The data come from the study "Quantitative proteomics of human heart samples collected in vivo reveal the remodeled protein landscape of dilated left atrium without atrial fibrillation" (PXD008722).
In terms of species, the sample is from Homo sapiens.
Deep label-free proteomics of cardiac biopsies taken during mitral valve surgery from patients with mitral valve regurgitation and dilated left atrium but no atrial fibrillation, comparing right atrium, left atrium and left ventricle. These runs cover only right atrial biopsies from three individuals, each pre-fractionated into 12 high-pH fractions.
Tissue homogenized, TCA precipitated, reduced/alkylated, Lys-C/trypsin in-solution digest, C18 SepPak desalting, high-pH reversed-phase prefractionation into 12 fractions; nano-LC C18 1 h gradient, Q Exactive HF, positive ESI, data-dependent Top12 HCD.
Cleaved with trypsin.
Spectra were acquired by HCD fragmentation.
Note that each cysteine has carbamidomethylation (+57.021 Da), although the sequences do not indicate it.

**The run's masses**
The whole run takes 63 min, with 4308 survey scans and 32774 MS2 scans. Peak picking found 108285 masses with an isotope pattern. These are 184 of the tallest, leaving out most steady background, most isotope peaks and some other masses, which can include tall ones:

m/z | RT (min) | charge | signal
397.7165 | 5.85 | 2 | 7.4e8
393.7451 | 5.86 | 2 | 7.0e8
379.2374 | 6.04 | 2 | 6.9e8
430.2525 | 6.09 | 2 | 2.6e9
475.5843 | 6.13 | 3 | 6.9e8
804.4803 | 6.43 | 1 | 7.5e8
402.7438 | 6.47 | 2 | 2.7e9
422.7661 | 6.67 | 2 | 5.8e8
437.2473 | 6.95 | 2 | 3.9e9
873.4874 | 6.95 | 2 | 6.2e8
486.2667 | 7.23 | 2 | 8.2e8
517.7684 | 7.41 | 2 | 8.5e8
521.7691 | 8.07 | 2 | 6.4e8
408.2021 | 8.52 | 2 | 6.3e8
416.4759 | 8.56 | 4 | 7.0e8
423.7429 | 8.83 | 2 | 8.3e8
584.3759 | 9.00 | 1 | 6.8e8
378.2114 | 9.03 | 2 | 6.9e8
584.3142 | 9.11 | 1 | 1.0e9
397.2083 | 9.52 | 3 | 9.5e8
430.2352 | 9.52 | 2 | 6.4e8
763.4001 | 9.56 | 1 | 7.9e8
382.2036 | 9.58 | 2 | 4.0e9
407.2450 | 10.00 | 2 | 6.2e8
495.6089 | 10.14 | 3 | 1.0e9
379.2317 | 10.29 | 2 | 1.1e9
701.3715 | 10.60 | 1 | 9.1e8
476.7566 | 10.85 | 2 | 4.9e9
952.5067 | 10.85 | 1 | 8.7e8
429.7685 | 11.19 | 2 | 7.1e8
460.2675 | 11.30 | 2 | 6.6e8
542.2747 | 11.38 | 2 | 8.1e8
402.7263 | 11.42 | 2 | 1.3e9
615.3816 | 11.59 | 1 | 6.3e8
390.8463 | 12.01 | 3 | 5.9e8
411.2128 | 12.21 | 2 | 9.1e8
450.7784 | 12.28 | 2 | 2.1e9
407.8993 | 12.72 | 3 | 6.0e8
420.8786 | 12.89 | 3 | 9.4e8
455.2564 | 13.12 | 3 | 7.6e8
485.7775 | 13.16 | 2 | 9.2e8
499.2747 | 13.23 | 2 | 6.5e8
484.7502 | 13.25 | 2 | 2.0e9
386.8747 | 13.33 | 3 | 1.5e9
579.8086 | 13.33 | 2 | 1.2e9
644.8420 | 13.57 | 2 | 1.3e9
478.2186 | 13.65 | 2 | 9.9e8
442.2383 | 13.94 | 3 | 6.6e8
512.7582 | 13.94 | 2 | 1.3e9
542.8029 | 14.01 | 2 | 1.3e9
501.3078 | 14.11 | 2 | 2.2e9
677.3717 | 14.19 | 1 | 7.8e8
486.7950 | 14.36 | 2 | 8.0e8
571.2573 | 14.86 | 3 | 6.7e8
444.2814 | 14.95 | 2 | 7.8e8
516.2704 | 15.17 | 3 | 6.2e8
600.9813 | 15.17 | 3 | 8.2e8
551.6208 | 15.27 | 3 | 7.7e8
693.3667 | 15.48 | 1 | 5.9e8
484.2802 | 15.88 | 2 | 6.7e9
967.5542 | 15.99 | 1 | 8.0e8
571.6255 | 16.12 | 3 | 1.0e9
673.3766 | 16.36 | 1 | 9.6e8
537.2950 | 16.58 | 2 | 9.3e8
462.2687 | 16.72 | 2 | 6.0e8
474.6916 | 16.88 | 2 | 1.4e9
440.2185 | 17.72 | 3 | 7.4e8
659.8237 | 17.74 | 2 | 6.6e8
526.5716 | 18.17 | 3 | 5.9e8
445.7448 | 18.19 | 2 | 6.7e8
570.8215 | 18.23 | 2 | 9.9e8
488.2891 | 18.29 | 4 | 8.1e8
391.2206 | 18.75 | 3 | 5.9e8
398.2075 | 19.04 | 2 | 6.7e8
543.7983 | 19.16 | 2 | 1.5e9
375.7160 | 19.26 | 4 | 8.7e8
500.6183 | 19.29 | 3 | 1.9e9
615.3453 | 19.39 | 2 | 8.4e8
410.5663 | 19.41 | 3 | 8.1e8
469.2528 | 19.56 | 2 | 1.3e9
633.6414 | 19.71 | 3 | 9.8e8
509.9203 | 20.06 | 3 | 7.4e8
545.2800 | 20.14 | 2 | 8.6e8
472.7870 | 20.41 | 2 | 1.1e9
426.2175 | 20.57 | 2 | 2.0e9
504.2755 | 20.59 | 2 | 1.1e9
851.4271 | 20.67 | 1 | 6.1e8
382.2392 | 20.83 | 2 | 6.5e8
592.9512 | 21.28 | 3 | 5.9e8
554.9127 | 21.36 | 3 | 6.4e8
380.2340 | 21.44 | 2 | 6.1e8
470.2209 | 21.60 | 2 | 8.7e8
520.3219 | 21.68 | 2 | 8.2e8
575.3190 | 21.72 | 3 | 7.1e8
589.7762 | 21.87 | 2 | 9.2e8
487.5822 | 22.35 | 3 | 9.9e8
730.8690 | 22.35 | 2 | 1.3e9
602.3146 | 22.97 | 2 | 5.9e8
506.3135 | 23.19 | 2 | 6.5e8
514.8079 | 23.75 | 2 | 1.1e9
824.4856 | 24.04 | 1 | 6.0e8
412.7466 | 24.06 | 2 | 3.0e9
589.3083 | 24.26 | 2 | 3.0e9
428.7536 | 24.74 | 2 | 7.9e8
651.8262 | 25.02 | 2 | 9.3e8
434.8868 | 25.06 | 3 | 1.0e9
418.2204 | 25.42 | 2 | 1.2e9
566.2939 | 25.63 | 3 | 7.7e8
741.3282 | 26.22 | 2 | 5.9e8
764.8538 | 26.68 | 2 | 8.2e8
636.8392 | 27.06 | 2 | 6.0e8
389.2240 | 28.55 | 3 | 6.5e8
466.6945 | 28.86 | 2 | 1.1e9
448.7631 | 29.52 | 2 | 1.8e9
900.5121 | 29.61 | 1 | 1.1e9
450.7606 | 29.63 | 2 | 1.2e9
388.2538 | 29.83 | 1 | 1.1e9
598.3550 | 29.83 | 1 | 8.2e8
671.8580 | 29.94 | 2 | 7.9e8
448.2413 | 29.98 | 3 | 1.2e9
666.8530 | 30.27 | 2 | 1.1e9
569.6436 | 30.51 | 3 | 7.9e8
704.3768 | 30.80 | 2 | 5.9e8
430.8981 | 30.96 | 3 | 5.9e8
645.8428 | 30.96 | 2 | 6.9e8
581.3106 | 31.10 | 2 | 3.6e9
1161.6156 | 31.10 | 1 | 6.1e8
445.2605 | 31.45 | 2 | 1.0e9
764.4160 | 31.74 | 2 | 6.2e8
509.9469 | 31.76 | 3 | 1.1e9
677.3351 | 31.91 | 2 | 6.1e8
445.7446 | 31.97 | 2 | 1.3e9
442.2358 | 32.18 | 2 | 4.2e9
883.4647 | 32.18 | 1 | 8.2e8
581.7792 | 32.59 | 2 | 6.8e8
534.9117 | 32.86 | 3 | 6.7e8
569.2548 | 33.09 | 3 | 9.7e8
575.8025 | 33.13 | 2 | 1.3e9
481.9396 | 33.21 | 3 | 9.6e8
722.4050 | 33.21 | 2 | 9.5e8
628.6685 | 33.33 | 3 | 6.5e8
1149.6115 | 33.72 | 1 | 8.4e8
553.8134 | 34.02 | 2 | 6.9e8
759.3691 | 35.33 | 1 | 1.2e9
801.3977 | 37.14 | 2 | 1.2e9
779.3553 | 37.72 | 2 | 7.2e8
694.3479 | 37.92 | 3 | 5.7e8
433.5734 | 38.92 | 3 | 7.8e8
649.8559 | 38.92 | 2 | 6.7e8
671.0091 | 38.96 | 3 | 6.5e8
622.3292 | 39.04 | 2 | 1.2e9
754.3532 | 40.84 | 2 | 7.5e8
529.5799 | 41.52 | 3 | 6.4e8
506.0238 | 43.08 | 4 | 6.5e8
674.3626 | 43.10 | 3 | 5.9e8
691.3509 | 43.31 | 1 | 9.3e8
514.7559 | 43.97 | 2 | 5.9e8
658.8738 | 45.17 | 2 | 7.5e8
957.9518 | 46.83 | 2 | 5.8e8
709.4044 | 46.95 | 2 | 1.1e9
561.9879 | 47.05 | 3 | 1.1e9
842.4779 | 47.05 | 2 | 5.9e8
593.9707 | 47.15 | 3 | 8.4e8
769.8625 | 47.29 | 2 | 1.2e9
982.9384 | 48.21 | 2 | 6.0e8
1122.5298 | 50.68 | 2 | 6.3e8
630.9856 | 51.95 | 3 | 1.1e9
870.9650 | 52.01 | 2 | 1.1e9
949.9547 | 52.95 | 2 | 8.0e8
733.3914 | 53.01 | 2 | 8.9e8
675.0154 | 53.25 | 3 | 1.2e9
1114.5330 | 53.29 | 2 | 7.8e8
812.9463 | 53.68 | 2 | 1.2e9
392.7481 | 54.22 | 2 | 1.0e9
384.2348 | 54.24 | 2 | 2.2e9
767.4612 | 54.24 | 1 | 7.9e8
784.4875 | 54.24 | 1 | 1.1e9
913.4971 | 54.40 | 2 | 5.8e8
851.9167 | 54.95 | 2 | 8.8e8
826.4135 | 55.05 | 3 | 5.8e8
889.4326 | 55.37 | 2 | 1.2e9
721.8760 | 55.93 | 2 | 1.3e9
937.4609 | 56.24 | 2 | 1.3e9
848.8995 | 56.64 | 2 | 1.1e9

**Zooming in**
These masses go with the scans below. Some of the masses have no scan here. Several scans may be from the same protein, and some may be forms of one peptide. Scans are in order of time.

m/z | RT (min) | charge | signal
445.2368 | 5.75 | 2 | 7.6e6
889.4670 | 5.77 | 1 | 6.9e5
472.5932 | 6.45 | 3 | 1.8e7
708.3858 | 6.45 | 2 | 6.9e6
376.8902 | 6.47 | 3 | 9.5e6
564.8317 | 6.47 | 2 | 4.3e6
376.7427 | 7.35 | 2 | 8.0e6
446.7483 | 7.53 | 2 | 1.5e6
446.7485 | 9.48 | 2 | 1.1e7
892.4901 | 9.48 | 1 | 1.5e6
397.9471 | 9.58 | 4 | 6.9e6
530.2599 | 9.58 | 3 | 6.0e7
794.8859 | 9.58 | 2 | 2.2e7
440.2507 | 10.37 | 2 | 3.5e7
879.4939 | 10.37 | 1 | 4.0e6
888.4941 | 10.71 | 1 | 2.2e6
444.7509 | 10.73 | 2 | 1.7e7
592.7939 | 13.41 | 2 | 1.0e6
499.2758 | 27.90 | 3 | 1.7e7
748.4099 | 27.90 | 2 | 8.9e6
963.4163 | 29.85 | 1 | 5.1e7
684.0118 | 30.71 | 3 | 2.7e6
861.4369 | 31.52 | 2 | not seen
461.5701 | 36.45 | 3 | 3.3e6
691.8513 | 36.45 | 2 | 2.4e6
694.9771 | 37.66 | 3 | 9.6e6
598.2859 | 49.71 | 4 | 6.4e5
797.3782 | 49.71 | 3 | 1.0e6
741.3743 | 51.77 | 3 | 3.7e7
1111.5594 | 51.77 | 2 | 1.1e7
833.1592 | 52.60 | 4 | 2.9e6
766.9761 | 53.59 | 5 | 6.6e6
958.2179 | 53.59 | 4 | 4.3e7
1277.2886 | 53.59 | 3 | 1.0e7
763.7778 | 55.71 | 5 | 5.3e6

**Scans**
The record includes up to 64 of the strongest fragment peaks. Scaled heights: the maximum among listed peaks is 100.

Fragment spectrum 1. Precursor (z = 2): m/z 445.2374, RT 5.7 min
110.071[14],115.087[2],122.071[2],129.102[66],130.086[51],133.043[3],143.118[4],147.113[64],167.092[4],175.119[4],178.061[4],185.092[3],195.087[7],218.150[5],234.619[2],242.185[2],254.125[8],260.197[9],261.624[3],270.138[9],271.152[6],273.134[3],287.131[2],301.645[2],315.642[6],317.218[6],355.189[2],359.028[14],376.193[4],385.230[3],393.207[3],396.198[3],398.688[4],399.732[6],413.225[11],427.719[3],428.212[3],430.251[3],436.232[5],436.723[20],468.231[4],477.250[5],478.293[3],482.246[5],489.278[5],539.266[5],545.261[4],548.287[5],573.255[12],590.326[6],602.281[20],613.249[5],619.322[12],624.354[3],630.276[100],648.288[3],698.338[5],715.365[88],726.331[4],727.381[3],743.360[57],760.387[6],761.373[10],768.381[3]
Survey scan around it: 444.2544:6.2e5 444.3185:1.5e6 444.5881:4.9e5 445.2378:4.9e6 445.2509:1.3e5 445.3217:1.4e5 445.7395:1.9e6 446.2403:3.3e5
Peak annotations: 129.102 is y1-H2O, 130.086 is y1-NH3, 133.043 is imm C(cam), 147.113 is y1, 242.185 is y2-H2O, 254.125 is b2-NH3, 260.197 is y2, 271.152 is b2, 287.131 is b5²⁺, 315.642 is b6²⁺, 317.218 is y3, 385.230 is a4, 396.198 is b4-NH3, 413.225 is b4, 436.232 is precursor-H2O²⁺, 436.723 is precursor-NH3²⁺, 477.250 is y4, 545.261 is a5, 548.287 is y5, 573.255 is b5, 602.281 is a6, 613.249 is b6-NH3, 619.322 is y6, 630.276 is b6, 715.365 is a7, 726.331 is b7-NH3, 743.360 is b7
Call: NRAACGLK
Probability: 99%

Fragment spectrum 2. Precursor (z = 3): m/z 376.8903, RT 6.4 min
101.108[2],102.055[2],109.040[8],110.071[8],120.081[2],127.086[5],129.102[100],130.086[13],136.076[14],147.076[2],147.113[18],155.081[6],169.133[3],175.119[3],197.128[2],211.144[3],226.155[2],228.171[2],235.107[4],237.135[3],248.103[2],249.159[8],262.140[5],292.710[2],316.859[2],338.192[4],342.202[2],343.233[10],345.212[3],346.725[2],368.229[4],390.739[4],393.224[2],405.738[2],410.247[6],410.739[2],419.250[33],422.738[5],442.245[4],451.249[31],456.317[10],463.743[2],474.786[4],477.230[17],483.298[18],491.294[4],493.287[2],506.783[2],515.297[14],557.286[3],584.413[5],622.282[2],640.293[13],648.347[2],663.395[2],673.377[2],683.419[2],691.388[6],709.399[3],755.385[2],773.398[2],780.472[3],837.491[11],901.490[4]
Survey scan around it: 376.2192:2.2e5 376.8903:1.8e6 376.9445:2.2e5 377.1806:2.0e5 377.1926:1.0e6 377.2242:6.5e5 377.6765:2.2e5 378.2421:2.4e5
Peak annotations: 101.108 is imm K, 129.102 is y1-H2O, 130.086 is y1-NH3, 147.113 is y1, 211.144 is b2-NH3, 228.171 is b2, 345.212 is y3, 390.739 is y7-CH4SO²⁺, 410.247 is internal-GPVR, 419.250 is y8-CH4SO²⁺, 422.738 is y7²⁺, 442.245 is y8-H2O²⁺, 451.249 is y8²⁺, 483.298 is y9-CH4SO²⁺, 506.783 is y9-NH3²⁺, 515.297 is y9²⁺, 648.347 is y5, 683.419 is y6-CH4SO, 780.472 is y7-CH4SO, 837.491 is y8-CH4SO, 901.490 is y8
Call: VKGPVRM[Oxidation]PTK
Probability: 99%

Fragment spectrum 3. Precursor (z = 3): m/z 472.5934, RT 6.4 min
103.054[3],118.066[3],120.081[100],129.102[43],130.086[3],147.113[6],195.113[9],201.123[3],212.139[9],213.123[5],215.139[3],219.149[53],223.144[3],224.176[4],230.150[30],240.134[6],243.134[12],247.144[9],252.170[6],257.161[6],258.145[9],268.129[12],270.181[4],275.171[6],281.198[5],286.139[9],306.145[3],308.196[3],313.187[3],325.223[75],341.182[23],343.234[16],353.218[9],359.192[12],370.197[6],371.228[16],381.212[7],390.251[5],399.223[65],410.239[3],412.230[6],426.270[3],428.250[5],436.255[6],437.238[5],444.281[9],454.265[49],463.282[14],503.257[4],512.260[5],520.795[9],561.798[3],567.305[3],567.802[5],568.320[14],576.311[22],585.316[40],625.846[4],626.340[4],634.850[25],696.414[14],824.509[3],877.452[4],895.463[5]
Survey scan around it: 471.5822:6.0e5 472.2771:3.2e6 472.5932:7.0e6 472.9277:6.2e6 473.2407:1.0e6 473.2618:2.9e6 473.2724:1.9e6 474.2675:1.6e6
Peak annotations: 120.081 is imm F, 129.102 is y1-H2O, 130.086 is y1-NH3, 147.113 is y1, 219.149 is a2, 247.144 is b2, 257.161 is y2-H2O, 258.145 is y2-NH3, 275.171 is y2, 412.230 is y3, 463.282 is y8²⁺, 520.795 is y9²⁺, 568.320 is y5, 576.311 is y10-H2O²⁺, 585.316 is y10²⁺, 625.846 is y11-H2O²⁺, 626.340 is y11-NH3²⁺, 634.850 is y11²⁺, 696.414 is y6, 824.509 is y7
Call: FVEDTKKGVHQK
Probability: 99%

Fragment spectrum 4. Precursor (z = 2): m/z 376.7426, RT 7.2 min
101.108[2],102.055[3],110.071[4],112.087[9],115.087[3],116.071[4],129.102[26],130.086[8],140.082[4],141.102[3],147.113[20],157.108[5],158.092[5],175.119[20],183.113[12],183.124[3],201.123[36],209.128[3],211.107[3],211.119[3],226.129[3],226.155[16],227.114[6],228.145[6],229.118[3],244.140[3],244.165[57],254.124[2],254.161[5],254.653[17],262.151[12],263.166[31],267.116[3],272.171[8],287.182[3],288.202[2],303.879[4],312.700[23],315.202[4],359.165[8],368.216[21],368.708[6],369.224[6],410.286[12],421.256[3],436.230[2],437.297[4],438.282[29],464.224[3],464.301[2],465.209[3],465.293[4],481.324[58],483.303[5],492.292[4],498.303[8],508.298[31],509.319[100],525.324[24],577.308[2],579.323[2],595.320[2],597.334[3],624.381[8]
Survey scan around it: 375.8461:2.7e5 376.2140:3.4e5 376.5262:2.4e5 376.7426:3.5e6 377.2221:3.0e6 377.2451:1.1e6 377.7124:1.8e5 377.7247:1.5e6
Peak annotations: 101.108 is imm K, 112.087 is imm R-NH3, 129.102 is y1-H2O, 130.086 is y1-NH3, 147.113 is y1, 211.119 is b2-NH3, 226.155 is y2-H2O, 228.145 is b2, 244.165 is y2, 315.202 is y3, 410.286 is a4, 421.256 is b4-NH3, 438.282 is b4, 481.324 is a5, 492.292 is b5-NH3, 509.319 is b5
Call: RAPLAPK
Probability: 95%

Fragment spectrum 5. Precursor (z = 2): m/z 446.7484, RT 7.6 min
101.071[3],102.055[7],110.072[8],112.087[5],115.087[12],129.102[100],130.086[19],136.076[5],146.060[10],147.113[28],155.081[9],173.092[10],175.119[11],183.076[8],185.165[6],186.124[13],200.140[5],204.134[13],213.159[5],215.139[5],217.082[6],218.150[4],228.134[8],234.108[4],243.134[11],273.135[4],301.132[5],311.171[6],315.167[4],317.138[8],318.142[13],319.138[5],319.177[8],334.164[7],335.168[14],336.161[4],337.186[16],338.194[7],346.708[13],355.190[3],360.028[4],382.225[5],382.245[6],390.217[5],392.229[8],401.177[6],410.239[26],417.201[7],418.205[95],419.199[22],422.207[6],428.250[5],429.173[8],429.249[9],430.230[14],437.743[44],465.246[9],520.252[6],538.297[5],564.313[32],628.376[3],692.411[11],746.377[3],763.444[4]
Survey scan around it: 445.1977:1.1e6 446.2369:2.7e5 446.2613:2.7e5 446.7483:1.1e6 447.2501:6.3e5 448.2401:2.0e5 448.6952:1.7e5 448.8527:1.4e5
Peak annotations: 101.071 is imm Q, 102.055 is a1, 129.102 is y1-H2O, 130.086 is y1-NH3, 147.113 is y1, 173.092 is a2, 183.076 is b2-H2O, 311.171 is b3-H2O, 319.177 is y2-H2O, 337.186 is y2, 338.194 is y5-NH3²⁺, 346.708 is y5²⁺, 382.225 is y6²⁺, 410.239 is b4-H2O, 418.205 is internal-VQW[Trp->Kynurenin], 428.250 is b4, 437.743 is precursor-H2O²⁺, 465.246 is y3, 538.297 is b5-H2O, 564.313 is y4, 692.411 is y5, 746.377 is b6, 763.444 is y6
Call: EAKVQW[Trp->Kynurenin]K
Probability: 90%

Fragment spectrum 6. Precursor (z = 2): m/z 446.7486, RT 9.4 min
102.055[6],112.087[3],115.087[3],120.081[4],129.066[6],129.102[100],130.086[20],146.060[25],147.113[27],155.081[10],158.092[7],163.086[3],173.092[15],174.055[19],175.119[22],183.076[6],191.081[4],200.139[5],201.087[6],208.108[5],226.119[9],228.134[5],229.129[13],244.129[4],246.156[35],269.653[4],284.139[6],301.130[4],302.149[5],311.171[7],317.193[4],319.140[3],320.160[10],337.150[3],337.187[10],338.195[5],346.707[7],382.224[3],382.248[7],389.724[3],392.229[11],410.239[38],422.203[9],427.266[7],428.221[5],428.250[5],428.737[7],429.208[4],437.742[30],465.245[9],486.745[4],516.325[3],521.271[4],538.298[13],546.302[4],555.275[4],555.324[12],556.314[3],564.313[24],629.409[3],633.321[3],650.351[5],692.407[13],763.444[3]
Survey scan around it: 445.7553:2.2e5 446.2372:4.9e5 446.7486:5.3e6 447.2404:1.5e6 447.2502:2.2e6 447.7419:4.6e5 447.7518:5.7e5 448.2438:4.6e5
Same precursor as scan 5, but 2 min later. The peaks in common include that scan's y1, y2, y3, y4, y5, y5²⁺, y6 and y6²⁺.
Peak annotations: 102.055 is a1, 129.102 is y1-H2O, 130.086 is y1-NH3, 147.113 is y1, 173.092 is a2, 183.076 is b2-H2O, 201.087 is b2, 269.653 is b5-H2O²⁺, 311.171 is b3-H2O, 320.160 is y2-NH3, 337.187 is y2, 338.195 is y5-NH3²⁺, 346.707 is y5²⁺, 382.224 is y6²⁺, 410.239 is b4-H2O, 427.266 is internal-AKVQ, 428.250 is b4, 437.742 is precursor-H2O²⁺, 465.245 is y3, 538.298 is b5-H2O, 546.302 is y4-H2O, 556.314 is b5, 564.313 is y4, 692.407 is y5, 763.444 is y6
Call: EAKVQW[Trp->Kynurenin]K
Probability: 90%

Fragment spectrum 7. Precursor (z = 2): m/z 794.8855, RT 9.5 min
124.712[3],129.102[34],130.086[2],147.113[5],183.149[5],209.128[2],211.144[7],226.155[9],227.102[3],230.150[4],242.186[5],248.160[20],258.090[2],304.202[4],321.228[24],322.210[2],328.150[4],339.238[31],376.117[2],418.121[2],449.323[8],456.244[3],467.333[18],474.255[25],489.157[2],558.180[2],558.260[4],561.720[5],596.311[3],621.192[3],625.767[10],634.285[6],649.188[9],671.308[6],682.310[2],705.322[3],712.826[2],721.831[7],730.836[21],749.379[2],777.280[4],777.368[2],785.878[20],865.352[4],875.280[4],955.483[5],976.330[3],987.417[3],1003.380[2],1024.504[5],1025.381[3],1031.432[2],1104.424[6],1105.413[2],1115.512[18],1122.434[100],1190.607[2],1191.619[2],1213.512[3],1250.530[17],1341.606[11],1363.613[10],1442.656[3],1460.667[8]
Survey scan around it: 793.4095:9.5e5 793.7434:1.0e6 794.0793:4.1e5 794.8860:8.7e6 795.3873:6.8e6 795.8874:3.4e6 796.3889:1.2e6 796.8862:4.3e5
Peak annotations: 129.102 is y1-H2O, 130.086 is y1-NH3, 147.113 is y1, 183.149 is internal-PL-CO, 209.128 is b2-NH3, 211.144 is internal-PL, 226.155 is b2, 227.102 is internal-PE, 230.150 is y2-H2O, 242.186 is internal-LK, 248.160 is y2, 258.090 is internal-PC, 321.228 is b3-H2O, 322.210 is b3-NH3, 328.150 is internal-PET, 339.238 is b3, 418.121 is internal-PCC, 449.323 is b4-H2O, 456.244 is y4-H2O, 467.333 is b4, 474.255 is y4, 489.157 is internal-PCCA, 558.260 is b9²⁺, 561.720 is y9²⁺, 625.767 is y10²⁺, 634.285 is y5, 649.188 is internal-PCCAC, 671.308 is b11²⁺, 682.310 is y11²⁺, 705.322 is y6, 712.826 is b12-H2O²⁺, 721.831 is b12²⁺, 730.836 is y12²⁺, 785.878 is precursor-H2O²⁺, 865.352 is y7, 955.483 is b8, 1025.381 is y8, 1104.424 is y9-H2O, 1105.413 is y9-NH3, 1115.512 is b9, 1122.434 is y9, 1250.530 is y10, 1341.606 is b11, 1363.613 is y11, 1442.656 is b12, 1460.667 is y12
Call: KPLKPCCACPETK
Probability: 99%

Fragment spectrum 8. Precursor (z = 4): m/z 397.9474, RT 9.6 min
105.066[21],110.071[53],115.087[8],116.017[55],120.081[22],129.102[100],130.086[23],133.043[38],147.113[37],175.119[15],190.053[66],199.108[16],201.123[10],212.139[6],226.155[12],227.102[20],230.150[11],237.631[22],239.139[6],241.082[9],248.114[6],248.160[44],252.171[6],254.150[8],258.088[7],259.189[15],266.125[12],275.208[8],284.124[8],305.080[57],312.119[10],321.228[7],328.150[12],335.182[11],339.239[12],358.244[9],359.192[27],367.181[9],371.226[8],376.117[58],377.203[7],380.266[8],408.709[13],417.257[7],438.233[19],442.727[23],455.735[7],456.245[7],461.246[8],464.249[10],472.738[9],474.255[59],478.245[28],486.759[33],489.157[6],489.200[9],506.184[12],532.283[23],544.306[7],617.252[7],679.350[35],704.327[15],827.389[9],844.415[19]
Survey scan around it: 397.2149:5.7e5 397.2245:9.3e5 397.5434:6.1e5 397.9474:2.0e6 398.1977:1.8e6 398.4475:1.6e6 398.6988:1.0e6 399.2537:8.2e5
Same neutral mass as scan 7, at another charge and at about the same time. Shared peaks include scan 7's b2, b3, y1, y2 and y4.
Peak annotations: 105.066 is b2-NH3²⁺, 129.102 is y1-H2O, 130.086 is y1-NH3, 133.043 is imm C(cam), 147.113 is y1, 226.155 is b2, 230.150 is y2-H2O, 237.631 is y4²⁺, 248.160 is y2, 321.228 is b3-H2O, 328.150 is internal-PET, 339.239 is b3, 359.192 is y3-H2O, 377.203 is y3, 442.727 is b7²⁺, 456.245 is y4-H2O, 474.255 is y4, 478.245 is b8²⁺, 489.157 is internal-PCCA
Call: KPLKPCCACPETK
Probability: 99%

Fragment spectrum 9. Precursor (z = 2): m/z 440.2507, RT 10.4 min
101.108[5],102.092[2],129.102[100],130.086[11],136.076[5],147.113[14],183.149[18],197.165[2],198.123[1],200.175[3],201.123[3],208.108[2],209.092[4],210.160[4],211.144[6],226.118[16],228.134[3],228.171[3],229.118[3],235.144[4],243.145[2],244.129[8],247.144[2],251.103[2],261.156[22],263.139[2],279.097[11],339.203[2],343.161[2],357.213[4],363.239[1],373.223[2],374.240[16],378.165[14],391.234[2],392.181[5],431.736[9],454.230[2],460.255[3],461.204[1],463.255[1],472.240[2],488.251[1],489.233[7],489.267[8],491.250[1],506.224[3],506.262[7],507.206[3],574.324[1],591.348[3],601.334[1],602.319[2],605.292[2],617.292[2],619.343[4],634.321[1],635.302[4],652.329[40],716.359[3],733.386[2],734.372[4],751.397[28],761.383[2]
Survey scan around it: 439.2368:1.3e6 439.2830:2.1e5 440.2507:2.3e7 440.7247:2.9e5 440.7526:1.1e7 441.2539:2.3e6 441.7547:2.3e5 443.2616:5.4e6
Peak annotations: 101.108 is a1, 129.102 is y1-H2O, 130.086 is y1-NH3, 136.076 is imm Y, 147.113 is y1, 200.175 is a2, 201.123 is internal-DL-CO, 210.160 is b2-H2O, 211.144 is b2-NH3, 228.134 is internal-LN, 228.171 is b2, 229.118 is internal-DL, 235.144 is internal-VY-CO, 243.145 is y2-H2O, 244.129 is y2-NH3, 251.103 is internal-YD-CO, 261.156 is y2, 263.139 is internal-VY, 279.097 is internal-YD, 343.161 is internal-DLN, 357.213 is y3-NH3, 363.239 is a3, 373.223 is b3-H2O, 374.240 is y3, 378.165 is internal-VYD, 391.234 is b3, 392.181 is internal-YDL, 431.736 is precursor-NH3²⁺, 472.240 is y4-NH3, 488.251 is b4-H2O, 489.233 is b4-NH3, 489.267 is y4, 491.250 is internal-VYDL, 506.224 is internal-YDLN, 506.262 is b4, 591.348 is a5, 601.334 is b5-H2O, 602.319 is b5-NH3, 619.343 is b5, 634.321 is y5-H2O, 635.302 is y5-NH3, 652.329 is y5, 716.359 is b6-NH3, 733.386 is b6, 734.372 is y6-NH3, 751.397 is y6
Call: KVYDLNK
Probability: 99%

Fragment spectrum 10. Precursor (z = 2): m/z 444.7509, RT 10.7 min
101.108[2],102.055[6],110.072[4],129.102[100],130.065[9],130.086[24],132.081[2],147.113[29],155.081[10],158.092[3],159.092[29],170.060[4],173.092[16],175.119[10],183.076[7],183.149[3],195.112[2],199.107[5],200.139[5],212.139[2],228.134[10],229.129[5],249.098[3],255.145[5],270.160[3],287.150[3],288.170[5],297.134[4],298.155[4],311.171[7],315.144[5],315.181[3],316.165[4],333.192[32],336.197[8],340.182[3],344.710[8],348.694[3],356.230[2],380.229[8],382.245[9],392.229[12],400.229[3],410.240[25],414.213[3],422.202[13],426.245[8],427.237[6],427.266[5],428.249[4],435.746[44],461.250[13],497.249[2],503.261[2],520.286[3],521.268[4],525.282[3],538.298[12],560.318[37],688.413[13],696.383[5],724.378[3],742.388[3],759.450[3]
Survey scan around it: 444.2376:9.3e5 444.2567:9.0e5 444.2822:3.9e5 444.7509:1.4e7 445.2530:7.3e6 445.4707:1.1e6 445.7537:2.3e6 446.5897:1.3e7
Relative to scan 5, the neutral mass is about 4.00 Da lighter. The peaks in common include that scan's b4 and y1. Moved by the same mass: that scan's b6 to 742.388, y2 to 333.192, y3 to 461.250, y4 to 560.318, y5 to 688.413.
Peak annotations: 101.108 is imm K, 102.055 is a1, 129.102 is y1-H2O, 130.086 is y1-NH3, 147.113 is y1, 159.092 is imm W, 173.092 is a2, 183.076 is b2-H2O, 200.139 is internal-AK, 228.134 is internal-VQ, 287.150 is internal-QW-CO, 311.171 is b3-H2O, 315.144 is internal-QW, 315.181 is y2-H2O, 316.165 is y2-NH3, 333.192 is y2, 336.197 is y5-NH3²⁺, 344.710 is y5²⁺, 356.230 is internal-KVQ, 380.229 is y6²⁺, 410.240 is b4-H2O, 414.213 is internal-VQW, 427.266 is internal-AKVQ, 428.249 is b4, 435.746 is precursor-H2O²⁺, 461.250 is y3, 538.298 is b5-H2O, 560.318 is y4, 688.413 is y5, 724.378 is b6-H2O, 742.388 is b6, 759.450 is y6
Call: EAKVQWK
Probability: 99%

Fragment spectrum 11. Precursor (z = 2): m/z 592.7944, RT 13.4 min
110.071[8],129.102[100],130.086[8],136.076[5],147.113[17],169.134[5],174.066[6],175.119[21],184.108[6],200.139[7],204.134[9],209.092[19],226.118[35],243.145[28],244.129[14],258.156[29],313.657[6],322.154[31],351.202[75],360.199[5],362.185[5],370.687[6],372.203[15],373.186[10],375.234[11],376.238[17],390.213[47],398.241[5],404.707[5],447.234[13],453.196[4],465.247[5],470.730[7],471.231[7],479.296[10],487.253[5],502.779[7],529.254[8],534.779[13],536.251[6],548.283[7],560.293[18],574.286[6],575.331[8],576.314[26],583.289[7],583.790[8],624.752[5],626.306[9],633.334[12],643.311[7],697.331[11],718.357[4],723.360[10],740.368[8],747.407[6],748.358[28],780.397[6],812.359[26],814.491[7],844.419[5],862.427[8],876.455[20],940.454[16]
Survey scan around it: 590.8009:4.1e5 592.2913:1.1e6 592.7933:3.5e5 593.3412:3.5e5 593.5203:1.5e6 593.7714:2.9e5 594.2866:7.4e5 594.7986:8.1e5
Peak annotations: 175.119 is y1, 226.118 is b2-H2O, 244.129 is b2, 258.156 is y2-CH4SO, 322.154 is y2, 470.730 is y7²⁺, 471.231 is y7²⁺ iso1, 487.253 is b4, 502.779 is y8-CH4SO²⁺, 534.779 is y8²⁺, 560.293 is precursor-CH4SO²⁺, 583.289 is precursor-H2O²⁺, 583.790 is precursor-H2O²⁺ iso1, 633.334 is y5-CH4SO, 697.331 is y5, 747.407 is b6, 748.358 is y6-CH4SO, 812.359 is y6, 844.419 is b7-H2O, 862.427 is b7, 876.455 is y7-CH4SO, 940.454 is y7
Call: DKKDFIDM[Oxidation]R with an M+1 precursor
Probability: 99%

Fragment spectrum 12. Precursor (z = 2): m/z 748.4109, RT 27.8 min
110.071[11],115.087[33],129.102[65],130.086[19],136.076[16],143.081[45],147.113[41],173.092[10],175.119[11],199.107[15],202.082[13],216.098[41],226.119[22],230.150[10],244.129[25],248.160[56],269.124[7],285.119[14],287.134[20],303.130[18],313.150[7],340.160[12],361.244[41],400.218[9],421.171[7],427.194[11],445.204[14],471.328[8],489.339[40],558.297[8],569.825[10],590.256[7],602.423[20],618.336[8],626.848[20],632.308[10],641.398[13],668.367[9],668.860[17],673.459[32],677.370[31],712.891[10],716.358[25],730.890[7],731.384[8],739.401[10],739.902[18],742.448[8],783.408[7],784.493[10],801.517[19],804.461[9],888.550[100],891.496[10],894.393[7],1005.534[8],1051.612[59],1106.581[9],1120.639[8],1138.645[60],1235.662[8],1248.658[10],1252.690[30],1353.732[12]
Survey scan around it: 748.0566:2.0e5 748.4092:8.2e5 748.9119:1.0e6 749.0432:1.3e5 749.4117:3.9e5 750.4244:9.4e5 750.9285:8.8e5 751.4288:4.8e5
Peak annotations: 115.087 is a2, 129.102 is y1-H2O, 130.086 is y1-NH3, 136.076 is imm Y, 143.081 is b2, 147.113 is y1, 173.092 is internal-AT, 202.082 is internal-NS, 216.098 is internal-TN, 226.119 is b3-H2O, 230.150 is y2-H2O, 244.129 is b3, 248.160 is y2, 269.124 is internal-ATN-H2O, 285.119 is internal-TNS-H2O, 287.134 is internal-ATN, 303.130 is internal-TNS, 340.160 is b4-H2O, 361.244 is y3, 400.218 is internal-SQAL, 427.194 is b5-H2O, 445.204 is b5, 471.328 is y4-H2O, 489.339 is y4, 569.825 is y10²⁺, 590.256 is b6-H2O, 602.423 is y5, 618.336 is y11-NH3²⁺, 626.848 is y11²⁺, 668.367 is y12-H2O²⁺, 668.860 is y12-NH3²⁺, 673.459 is y6, 677.370 is y12²⁺, 712.891 is y13²⁺, 739.401 is precursor-H2O²⁺, 739.902 is precursor-NH3²⁺, 784.493 is y7-NH3, 801.517 is y7, 888.550 is y8, 894.393 is b9, 1051.612 is y9, 1120.639 is y10-H2O, 1138.645 is y10, 1235.662 is y11-NH3, 1248.658 is b12, 1252.690 is y11, 1353.732 is y12
Call: AATNSYSQALKLTK
Probability: 99%

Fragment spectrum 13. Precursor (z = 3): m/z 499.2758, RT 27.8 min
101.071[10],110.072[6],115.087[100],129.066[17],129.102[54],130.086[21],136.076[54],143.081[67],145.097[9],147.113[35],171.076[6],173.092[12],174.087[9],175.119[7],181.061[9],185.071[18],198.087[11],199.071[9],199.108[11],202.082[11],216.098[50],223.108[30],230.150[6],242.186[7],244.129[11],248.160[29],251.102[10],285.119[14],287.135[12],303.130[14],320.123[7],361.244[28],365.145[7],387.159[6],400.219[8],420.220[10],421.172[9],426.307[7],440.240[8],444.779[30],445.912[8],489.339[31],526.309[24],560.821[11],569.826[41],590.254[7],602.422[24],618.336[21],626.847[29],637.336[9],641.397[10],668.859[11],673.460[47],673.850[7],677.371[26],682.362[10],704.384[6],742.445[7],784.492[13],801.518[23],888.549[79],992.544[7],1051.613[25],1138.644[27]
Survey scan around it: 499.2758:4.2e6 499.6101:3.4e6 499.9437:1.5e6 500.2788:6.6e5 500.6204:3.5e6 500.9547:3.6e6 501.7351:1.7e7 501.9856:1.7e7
Same neutral mass as scan 12, at another charge and at about the same time. Shared peaks include that scan's y6, y7, y8, y9, y10, y10²⁺, y11²⁺ and y12²⁺.
Peak annotations: 101.071 is imm Q, 115.087 is a2, 129.102 is y1-H2O, 130.086 is y1-NH3, 136.076 is imm Y, 143.081 is b2, 145.097 is internal-AT-CO, 147.113 is y1, 173.092 is internal-AT, 174.087 is internal-NS-CO, 198.087 is internal-TN-H2O, 202.082 is internal-NS, 216.098 is internal-TN, 223.108 is internal-SY-CO, 230.150 is y2-H2O, 242.186 is internal-LK, 244.129 is b3, 248.160 is y2, 251.102 is internal-SY, 285.119 is internal-TNS-H2O, 287.135 is internal-ATN, 303.130 is internal-TNS, 361.244 is y3, 365.145 is internal-NSY, 400.219 is internal-SQAL, 426.307 is internal-ALKL, 444.779 is y8²⁺, 489.339 is y4, 526.309 is y9²⁺, 560.821 is y10-H2O²⁺, 569.826 is y10²⁺, 590.254 is b6-H2O, 602.422 is y5, 618.336 is y11-NH3²⁺, 626.847 is y11²⁺, 668.859 is y12-NH3²⁺, 673.460 is y6, 677.371 is y12²⁺, 784.492 is y7-NH3, 801.518 is y7, 888.549 is y8, 1051.613 is y9, 1138.644 is y10
Call: AATNSYSQALKLTK
Probability: 99%

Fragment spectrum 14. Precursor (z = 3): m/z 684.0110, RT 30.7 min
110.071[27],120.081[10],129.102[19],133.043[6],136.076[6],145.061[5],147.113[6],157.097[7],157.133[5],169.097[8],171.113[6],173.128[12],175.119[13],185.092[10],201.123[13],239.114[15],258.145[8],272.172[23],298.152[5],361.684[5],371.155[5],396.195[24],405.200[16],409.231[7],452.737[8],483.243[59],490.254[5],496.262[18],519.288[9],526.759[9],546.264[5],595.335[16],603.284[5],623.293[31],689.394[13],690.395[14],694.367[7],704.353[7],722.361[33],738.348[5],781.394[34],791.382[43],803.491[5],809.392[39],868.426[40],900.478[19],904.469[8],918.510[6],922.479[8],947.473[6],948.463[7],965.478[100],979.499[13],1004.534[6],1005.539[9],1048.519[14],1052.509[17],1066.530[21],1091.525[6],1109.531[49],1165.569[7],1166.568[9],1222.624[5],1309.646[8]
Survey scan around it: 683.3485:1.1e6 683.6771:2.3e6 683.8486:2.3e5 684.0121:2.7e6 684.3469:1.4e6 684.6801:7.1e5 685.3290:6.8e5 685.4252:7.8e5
Peak annotations: nothing assigned
Call: none found

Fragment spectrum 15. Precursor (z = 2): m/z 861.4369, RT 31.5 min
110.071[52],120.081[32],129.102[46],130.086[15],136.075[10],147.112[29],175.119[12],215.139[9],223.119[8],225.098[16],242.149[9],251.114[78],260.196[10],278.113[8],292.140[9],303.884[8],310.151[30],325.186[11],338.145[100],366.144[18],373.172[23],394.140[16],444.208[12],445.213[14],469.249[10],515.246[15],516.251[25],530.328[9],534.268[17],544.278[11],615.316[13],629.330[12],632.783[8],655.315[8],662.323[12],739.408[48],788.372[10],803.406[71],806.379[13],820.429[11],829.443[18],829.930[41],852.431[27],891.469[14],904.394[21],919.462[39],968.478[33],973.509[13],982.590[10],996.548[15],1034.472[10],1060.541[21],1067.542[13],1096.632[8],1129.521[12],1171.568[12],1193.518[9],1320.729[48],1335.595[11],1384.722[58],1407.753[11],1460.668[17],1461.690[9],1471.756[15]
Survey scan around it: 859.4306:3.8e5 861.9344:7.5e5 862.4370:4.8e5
Peak annotations: 110.071 is imm H, 129.102 is y1-H2O, 130.086 is y1-NH3, 147.112 is y1, 223.119 is a2, 225.098 is internal-HS, 251.114 is b2, 260.196 is y2, 310.151 is a3, 325.186 is internal-PVQ, 338.145 is b3, 516.251 is b5-H2O, 534.268 is b5, 662.323 is b6, 739.408 is y7-CH4SO, 803.406 is y7, 806.379 is b8, 852.431 is precursor-H2O²⁺, 891.469 is a9, 919.462 is b9, 973.509 is y9, 996.548 is y10-CH4SO, 1060.541 is y10, 1171.568 is y11-NH3, 1320.729 is y13-CH4SO, 1384.722 is y13, 1407.753 is y14-CH4SO, 1471.756 is y14
Call: [Acetyl]-AHSPVQSGLPGM[Oxidation]QNLK
Probability: 99%

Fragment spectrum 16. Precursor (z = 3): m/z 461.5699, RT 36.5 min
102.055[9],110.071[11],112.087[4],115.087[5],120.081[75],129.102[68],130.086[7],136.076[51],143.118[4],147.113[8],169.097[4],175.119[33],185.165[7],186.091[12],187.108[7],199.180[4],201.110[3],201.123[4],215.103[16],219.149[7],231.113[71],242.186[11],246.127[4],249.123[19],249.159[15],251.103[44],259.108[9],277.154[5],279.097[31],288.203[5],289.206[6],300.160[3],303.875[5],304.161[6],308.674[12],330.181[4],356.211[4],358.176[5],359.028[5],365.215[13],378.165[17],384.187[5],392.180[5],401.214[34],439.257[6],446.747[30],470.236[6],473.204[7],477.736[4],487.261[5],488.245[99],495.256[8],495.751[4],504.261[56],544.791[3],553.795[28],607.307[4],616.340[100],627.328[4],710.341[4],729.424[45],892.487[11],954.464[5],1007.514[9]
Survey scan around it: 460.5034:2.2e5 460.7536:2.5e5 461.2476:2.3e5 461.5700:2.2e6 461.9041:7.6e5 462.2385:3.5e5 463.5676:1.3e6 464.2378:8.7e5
Peak annotations: 102.055 is a1, 112.087 is imm R-NH3, 120.081 is imm F, 136.076 is imm Y, 175.119 is y1, 187.108 is internal-VD-CO, 201.110 is y3²⁺, 215.103 is internal-VD, 242.186 is internal-LK, 249.123 is a2, 249.159 is internal-YL-CO, 251.103 is internal-DY-CO, 259.108 is b2-H2O, 277.154 is internal-YL, 279.097 is internal-DY, 300.160 is y5-NH3²⁺, 304.161 is y2, 308.674 is y5²⁺, 356.211 is y6-H2O²⁺, 358.176 is b3-H2O, 365.215 is y6²⁺, 378.165 is internal-VDY, 384.187 is y3-NH3, 392.180 is internal-DYL, 401.214 is y3, 446.747 is y7²⁺, 470.236 is y4-H2O, 473.204 is b4-H2O, 488.245 is y4, 495.256 is y8-H2O²⁺, 495.751 is y8-NH3²⁺, 504.261 is y8²⁺, 544.791 is y9-H2O²⁺, 553.795 is y9²⁺, 616.340 is y5, 627.328 is y10²⁺, 729.424 is y6, 892.487 is y7, 1007.514 is y8
Call: EFVDYLKSPER
Probability: 99%

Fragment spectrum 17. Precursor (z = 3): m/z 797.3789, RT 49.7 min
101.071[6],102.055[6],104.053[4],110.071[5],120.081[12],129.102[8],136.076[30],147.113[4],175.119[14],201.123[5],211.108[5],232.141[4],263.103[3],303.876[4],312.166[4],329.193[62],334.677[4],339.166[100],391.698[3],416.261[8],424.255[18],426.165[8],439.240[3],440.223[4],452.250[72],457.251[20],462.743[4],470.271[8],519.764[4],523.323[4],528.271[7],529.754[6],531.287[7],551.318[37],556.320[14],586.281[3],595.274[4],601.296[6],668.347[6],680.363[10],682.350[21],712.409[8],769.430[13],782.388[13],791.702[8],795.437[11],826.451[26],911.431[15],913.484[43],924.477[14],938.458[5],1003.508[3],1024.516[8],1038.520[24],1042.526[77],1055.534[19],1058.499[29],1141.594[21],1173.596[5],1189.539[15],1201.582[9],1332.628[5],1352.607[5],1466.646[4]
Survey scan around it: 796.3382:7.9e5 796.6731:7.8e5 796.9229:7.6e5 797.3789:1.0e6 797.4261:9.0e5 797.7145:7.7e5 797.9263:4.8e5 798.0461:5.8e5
Peak annotations: 101.071 is imm Q, 102.055 is a1, 104.053 is imm M, 110.071 is imm H, 120.081 is imm F, 136.076 is imm Y, 175.119 is y1, 329.193 is a3, 334.677 is y5²⁺, 391.698 is y6²⁺, 416.261 is y3, 462.743 is b8²⁺, 470.271 is b4, 519.764 is b9²⁺, 529.754 is y8²⁺, 531.287 is y4, 595.274 is y9²⁺, 601.296 is b10²⁺, 668.347 is y5, 682.350 is b6, 782.388 is y6, 791.702 is precursor-NH3³⁺, 795.437 is b7, 911.431 is y7, 924.477 is b8, 1038.520 is b9, 1058.499 is y8, 1173.596 is a10, 1189.539 is y9, 1201.582 is b10, 1332.628 is b11, 1352.607 is y10, 1466.646 is y11
Call: ERALPDIENYMFENHDQLR
Probability: 99%

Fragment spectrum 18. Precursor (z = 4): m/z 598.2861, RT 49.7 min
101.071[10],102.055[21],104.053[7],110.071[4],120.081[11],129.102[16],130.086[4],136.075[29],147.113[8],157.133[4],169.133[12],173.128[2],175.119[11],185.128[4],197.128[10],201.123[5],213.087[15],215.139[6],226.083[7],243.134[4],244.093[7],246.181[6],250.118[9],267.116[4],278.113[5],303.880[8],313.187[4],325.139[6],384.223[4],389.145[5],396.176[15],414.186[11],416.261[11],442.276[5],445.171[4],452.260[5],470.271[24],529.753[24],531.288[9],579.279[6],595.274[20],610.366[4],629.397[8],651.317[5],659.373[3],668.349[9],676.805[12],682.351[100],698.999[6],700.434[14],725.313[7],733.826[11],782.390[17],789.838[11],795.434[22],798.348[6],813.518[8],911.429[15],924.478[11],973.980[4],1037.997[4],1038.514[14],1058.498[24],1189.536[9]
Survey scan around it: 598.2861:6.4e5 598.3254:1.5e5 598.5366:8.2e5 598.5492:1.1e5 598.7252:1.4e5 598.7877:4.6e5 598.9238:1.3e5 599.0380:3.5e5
The same neutral mass as scan 17, in a different charge state and at about the same time. Recurring here: that scan's y4, y5, y6, y7, y8, y8²⁺, y9 and y9²⁺.
Peak annotations: 101.071 is imm Q, 102.055 is a1, 104.053 is imm M, 110.071 is imm H, 120.081 is imm F, 136.075 is imm Y, 157.133 is internal-AL-CO, 175.119 is y1, 185.128 is internal-AL, 213.087 is internal-PD, 215.139 is internal-IE-CO, 226.083 is internal-EN-H2O, 243.134 is internal-IE, 244.093 is internal-EN, 250.118 is internal-NY-CO, 278.113 is internal-NY, 416.261 is y3, 442.276 is a4, 452.260 is b4-H2O, 470.271 is b4, 529.753 is y8²⁺, 531.288 is y4, 595.274 is y9²⁺, 651.317 is y5-NH3, 668.349 is y5, 676.805 is y10²⁺, 682.351 is b6, 725.313 is y11-NH3²⁺, 733.826 is y11²⁺, 782.390 is y6, 789.838 is y12-NH3²⁺, 795.434 is b7, 798.348 is y12²⁺, 911.429 is y7, 924.478 is b8, 1038.514 is b9, 1058.498 is y8, 1189.536 is y9
Call: ERALPDIENYMFENHDQLR
Probability: 99%

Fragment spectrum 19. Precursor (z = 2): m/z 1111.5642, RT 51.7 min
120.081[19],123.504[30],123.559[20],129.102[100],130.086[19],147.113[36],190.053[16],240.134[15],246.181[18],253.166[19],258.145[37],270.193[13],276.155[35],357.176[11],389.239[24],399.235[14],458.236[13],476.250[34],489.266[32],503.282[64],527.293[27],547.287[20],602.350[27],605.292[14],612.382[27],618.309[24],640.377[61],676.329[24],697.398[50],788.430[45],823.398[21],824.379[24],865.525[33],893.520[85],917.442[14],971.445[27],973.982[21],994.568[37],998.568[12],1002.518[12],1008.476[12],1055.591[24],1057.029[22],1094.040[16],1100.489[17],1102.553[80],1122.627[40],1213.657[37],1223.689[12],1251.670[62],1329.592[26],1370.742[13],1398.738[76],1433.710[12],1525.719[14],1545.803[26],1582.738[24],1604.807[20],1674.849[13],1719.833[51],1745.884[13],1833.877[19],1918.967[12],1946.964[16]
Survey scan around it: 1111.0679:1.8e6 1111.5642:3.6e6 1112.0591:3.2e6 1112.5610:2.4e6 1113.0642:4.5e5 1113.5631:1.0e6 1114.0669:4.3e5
Peak annotations: 120.081 is imm F, 129.102 is y1-H2O, 130.086 is y1-NH3, 147.113 is y1, 246.181 is y2, 357.176 is internal-LNE, 458.236 is b4-H2O, 476.250 is b4, 489.266 is y4, 547.287 is b5, 602.350 is y5, 676.329 is b6, 788.430 is y6, 823.398 is b7, 998.568 is y8, 1008.476 is b9, 1055.591 is y9, 1102.553 is precursor-NH3²⁺, 1213.657 is y11, 1398.738 is y13, 1433.710 is b14, 1545.803 is y14, 1674.849 is y15, 1745.884 is y16
Call: AFKEAEFGQGTGPIWLNEVK with an M+1 precursor
Probability: 90%

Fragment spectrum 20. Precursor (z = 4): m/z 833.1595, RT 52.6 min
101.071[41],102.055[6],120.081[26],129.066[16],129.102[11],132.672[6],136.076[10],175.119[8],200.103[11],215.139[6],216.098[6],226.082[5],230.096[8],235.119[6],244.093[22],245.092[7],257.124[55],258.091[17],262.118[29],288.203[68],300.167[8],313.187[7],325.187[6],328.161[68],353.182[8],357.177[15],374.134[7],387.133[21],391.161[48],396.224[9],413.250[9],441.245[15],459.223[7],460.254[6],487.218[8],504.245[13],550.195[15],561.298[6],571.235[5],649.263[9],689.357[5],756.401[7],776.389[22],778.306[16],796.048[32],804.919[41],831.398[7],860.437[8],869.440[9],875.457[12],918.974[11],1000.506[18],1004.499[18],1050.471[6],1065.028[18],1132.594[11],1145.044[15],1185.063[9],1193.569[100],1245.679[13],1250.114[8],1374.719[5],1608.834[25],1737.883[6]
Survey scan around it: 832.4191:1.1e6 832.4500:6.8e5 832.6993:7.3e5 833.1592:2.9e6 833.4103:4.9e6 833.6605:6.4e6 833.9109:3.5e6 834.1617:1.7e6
Peak annotations: 101.071 is a2, 102.055 is imm E, 120.081 is imm F, 129.066 is b2, 136.076 is imm Y, 175.119 is y1, 200.103 is internal-AQ, 216.098 is internal-SQ, 226.082 is internal-NE-H2O, 230.096 is internal-PC-CO, 235.119 is internal-PH, 244.093 is internal-NE, 257.124 is b3, 258.091 is internal-PC, 262.118 is internal-FN, 288.203 is y2, 300.167 is a4, 313.187 is internal-QAI, 328.161 is b4, 357.177 is internal-NEL, 387.133 is internal-PCE, 391.161 is internal-FNE, 413.250 is a5, 441.245 is b5, 460.254 is y4, 504.245 is internal-IFNE, 550.195 is internal-PCEY, 561.298 is y5, 649.263 is internal-PCEYV, 689.357 is y6, 756.401 is y13²⁺, 776.389 is y7, 778.306 is internal-PCEYVE, 796.048 is y20³⁺, 804.919 is y14²⁺, 831.398 is b8, 860.437 is y15-H2O²⁺, 869.440 is y15²⁺, 875.457 is y8, 918.974 is y16²⁺, 1000.506 is y17²⁺, 1004.499 is y9, 1065.028 is y18²⁺, 1132.594 is y10, 1145.044 is y19²⁺, 1185.063 is y20-NH3²⁺, 1193.569 is y20²⁺, 1245.679 is y11, 1250.114 is y21²⁺, 1374.719 is y12, 1608.834 is y14, 1737.883 is y15
Call: GAQAIFNELPCEYVEPHELKEVSQTGDLR
Probability: 99%

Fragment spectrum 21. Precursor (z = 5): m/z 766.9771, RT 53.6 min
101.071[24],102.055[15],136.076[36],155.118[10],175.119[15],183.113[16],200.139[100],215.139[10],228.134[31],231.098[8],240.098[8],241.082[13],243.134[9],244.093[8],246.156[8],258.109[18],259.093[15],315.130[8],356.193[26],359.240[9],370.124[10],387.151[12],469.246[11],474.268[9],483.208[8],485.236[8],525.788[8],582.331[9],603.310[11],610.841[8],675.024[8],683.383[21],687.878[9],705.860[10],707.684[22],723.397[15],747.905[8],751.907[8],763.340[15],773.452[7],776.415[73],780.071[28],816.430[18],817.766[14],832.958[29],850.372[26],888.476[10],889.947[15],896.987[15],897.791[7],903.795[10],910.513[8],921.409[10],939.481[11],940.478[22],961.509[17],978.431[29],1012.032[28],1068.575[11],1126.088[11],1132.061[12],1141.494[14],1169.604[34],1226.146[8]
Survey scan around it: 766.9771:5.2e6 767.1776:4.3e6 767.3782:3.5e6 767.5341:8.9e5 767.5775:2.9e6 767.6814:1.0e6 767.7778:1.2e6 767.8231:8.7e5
Peak annotations: 102.055 is imm E, 136.076 is imm Y, 175.119 is y1, 240.098 is internal-AGE-H2O, 246.156 is y2, 258.109 is internal-AGE, 315.130 is internal-NEA, 356.193 is b7-H2O²⁺, 359.240 is y3, 469.246 is b9²⁺, 474.268 is y4, 525.788 is b10²⁺, 582.331 is b11²⁺, 603.310 is y5, 610.841 is b12²⁺, 687.878 is b14²⁺, 707.684 is b21³⁺, 723.397 is b15²⁺, 751.907 is b16²⁺, 763.340 is y6, 816.430 is b17²⁺, 850.372 is y7, 889.947 is b18²⁺, 921.409 is y8, 939.481 is b19²⁺, 978.431 is y9, 1132.061 is b23²⁺, 1141.494 is y10
Call: STDRVLGAHILGPGAGEM[Oxidation]VNEAALALEYGASCEDIAR with an M+1 precursor
Probability: 99%

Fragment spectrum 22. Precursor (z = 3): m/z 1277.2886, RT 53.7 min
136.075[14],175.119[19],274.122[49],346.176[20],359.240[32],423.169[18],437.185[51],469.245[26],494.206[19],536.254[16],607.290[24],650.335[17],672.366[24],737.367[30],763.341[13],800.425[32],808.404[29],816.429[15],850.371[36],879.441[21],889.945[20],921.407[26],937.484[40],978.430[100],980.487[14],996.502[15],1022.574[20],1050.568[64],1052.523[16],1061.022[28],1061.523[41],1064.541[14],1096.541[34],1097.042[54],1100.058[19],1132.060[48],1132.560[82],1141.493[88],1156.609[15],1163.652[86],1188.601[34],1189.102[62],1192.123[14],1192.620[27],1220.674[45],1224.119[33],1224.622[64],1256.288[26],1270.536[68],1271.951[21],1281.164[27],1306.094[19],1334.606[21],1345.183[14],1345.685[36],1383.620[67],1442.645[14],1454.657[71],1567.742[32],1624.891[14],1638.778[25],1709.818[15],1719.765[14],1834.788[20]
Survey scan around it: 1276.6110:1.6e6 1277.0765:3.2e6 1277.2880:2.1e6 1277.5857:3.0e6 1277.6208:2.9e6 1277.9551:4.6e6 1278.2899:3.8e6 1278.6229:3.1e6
Peak annotations: 136.075 is imm Y, 175.119 is y1, 359.240 is y3, 469.245 is b9²⁺, 672.366 is b6, 763.341 is y6, 800.425 is b8, 816.429 is b17²⁺, 850.371 is y7, 889.945 is b18²⁺, 921.407 is y8, 937.484 is b9, 978.430 is y9, 996.502 is b20²⁺, 1022.574 is a10, 1050.568 is b10, 1061.022 is b21²⁺, 1061.523 is b21²⁺ iso1, 1096.541 is b22²⁺, 1097.042 is b22²⁺ iso1, 1132.060 is b23²⁺, 1132.560 is b23²⁺ iso1, 1141.493 is y10, 1163.652 is b11, 1188.601 is b24²⁺, 1189.102 is b24²⁺ iso1, 1220.674 is b12, 1224.119 is b25²⁺, 1224.622 is b25²⁺ iso1, 1270.536 is y11, 1345.183 is b27²⁺, 1345.685 is b27²⁺ iso1, 1383.620 is y12, 1454.657 is y13, 1567.742 is y14, 1638.778 is y15, 1709.818 is y16
Call: STDRVLGAHILGPGAGEM[Oxidation]VNEAALALEYGASCEDIAR
Probability: 99%

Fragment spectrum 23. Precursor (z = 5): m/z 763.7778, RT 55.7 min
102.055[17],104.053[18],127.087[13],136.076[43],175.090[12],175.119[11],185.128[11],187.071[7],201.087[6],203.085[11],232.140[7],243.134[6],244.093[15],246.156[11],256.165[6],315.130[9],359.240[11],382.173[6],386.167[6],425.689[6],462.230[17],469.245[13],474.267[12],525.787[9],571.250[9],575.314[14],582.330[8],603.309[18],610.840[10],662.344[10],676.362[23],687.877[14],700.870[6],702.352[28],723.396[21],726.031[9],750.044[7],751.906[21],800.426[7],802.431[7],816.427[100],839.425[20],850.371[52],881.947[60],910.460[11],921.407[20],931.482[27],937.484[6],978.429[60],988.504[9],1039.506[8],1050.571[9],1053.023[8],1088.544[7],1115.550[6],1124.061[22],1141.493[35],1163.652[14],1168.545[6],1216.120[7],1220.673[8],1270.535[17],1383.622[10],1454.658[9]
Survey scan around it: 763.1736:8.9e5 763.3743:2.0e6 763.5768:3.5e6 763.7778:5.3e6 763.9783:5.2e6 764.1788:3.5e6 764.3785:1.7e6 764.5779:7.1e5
Peak annotations: 102.055 is imm E, 104.053 is imm M, 136.076 is imm Y, 175.119 is y1, 185.128 is internal-AL, 187.071 is internal-GE, 201.087 is internal-EA, 243.134 is internal-LE, 244.093 is internal-NE, 246.156 is y2, 256.165 is internal-AAL, 315.130 is internal-NEA, 359.240 is y3, 382.173 is y6²⁺, 386.167 is internal-NEAA, 425.689 is y7²⁺, 469.245 is b9²⁺, 474.267 is y4, 525.787 is b10²⁺, 571.250 is y10²⁺, 582.330 is b11²⁺, 603.309 is y5, 610.840 is b12²⁺, 687.877 is b14²⁺, 702.352 is b21³⁺, 723.396 is b15²⁺, 726.031 is b22³⁺, 751.906 is b16²⁺, 800.426 is b8, 816.427 is b17²⁺, 850.371 is y7, 881.947 is b18²⁺, 921.407 is y8, 931.482 is b19²⁺, 937.484 is b9, 978.429 is y9, 988.504 is b20²⁺, 1050.571 is b10, 1053.023 is b21²⁺, 1088.544 is b22²⁺, 1115.550 is b23-NH3²⁺, 1124.061 is b23²⁺, 1141.493 is y10, 1163.652 is b11, 1216.120 is b25²⁺, 1220.673 is b12, 1270.535 is y11, 1383.622 is y12, 1454.658 is y13
Call: STDRVLGAHILGPGAGEMVNEAALALEYGASCEDIAR with an M+1 precursor
Probability: 99%

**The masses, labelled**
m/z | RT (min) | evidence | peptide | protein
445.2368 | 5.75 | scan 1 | NRAACGLK | UNC45B
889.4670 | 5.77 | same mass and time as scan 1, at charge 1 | NRAACGLK | UNC45B
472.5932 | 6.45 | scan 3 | FVEDTKKGVHQK | CBR1
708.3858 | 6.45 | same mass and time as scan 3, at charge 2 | FVEDTKKGVHQK | CBR1
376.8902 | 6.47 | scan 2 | VKGPVRM[Oxidation]PTK | RPS20
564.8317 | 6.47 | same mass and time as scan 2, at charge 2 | VKGPVRM[Oxidation]PTK | RPS20
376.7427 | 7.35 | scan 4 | RAPLAPK | AASS
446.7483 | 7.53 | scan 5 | EAKVQW[Trp->Kynurenin]K | Immunoglobulin kappa light chain (P0DOX7) (or a close relative)
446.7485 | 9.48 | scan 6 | EAKVQW[Trp->Kynurenin]K | Immunoglobulin kappa light chain (P0DOX7) (or a close relative)
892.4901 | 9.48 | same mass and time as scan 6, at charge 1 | EAKVQW[Trp->Kynurenin]K | Immunoglobulin kappa light chain (P0DOX7) (or a close relative)
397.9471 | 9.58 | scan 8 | KPLKPCCACPETK | COX17
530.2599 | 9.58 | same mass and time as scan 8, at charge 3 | KPLKPCCACPETK | COX17
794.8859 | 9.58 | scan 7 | KPLKPCCACPETK | COX17
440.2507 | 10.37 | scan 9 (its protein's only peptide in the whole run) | KVYDLNK | C11orf54 (rests on one peptide)
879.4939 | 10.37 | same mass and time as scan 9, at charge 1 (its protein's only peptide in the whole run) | KVYDLNK | C11orf54 (rests on one peptide)
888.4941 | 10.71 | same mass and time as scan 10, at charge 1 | EAKVQWK | Immunoglobulin kappa light chain (P0DOX7) (or a close relative)
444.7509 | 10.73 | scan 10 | EAKVQWK | Immunoglobulin kappa light chain (P0DOX7) (or a close relative)
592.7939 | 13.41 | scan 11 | DKKDFIDM[Oxidation]R with an M+1 precursor | UNC45B
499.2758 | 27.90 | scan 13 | AATNSYSQALKLTK | UNC45B
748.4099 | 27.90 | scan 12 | AATNSYSQALKLTK | UNC45B
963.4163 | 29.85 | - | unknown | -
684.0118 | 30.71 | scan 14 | unknown | -
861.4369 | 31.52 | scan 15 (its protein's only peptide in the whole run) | [Acetyl]-AHSPVQSGLPGM[Oxidation]QNLK | STK24 (rests on one peptide)
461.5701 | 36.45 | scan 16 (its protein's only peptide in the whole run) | EFVDYLKSPER | SPG7 (rests on one peptide)
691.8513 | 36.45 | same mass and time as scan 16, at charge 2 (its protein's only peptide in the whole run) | EFVDYLKSPER | SPG7 (rests on one peptide)
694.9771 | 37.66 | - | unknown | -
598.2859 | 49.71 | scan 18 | ERALPDIENYMFENHDQLR | UNC45B
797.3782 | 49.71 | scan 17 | ERALPDIENYMFENHDQLR | UNC45B
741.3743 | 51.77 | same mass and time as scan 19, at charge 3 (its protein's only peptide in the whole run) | AFKEAEFGQGTGPIWLNEVK with an M+1 precursor | CD163 (rests on one peptide)
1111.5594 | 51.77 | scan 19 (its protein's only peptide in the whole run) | AFKEAEFGQGTGPIWLNEVK with an M+1 precursor | CD163 (rests on one peptide)
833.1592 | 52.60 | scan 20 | GAQAIFNELPCEYVEPHELKEVSQTGDLR | AASS
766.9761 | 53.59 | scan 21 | STDRVLGAHILGPGAGEM[Oxidation]VNEAALALEYGASCEDIAR with an M+1 precursor | DLD
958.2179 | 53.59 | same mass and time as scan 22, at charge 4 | STDRVLGAHILGPGAGEM[Oxidation]VNEAALALEYGASCEDIAR | DLD
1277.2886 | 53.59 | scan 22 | STDRVLGAHILGPGAGEM[Oxidation]VNEAALALEYGASCEDIAR | DLD
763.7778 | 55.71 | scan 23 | STDRVLGAHILGPGAGEMVNEAALALEYGASCEDIAR with an M+1 precursor | DLD

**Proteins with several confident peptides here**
- Scans 1, 11, 12, 13, 17 and 18: 4 peptides of Protein unc-45 homolog B (UNC45B, Q8IWX7). These scans cover residues 24-37, 48-55, 613-621 and 760-778 of its 931 residues.
- Scans 4 and 20: 2 peptides of Alpha-aminoadipic semialdehyde synthase, mitochondrial (AASS, Q9UDR5). These scans cover residues 39-45 and 230-258 of its 926 residues.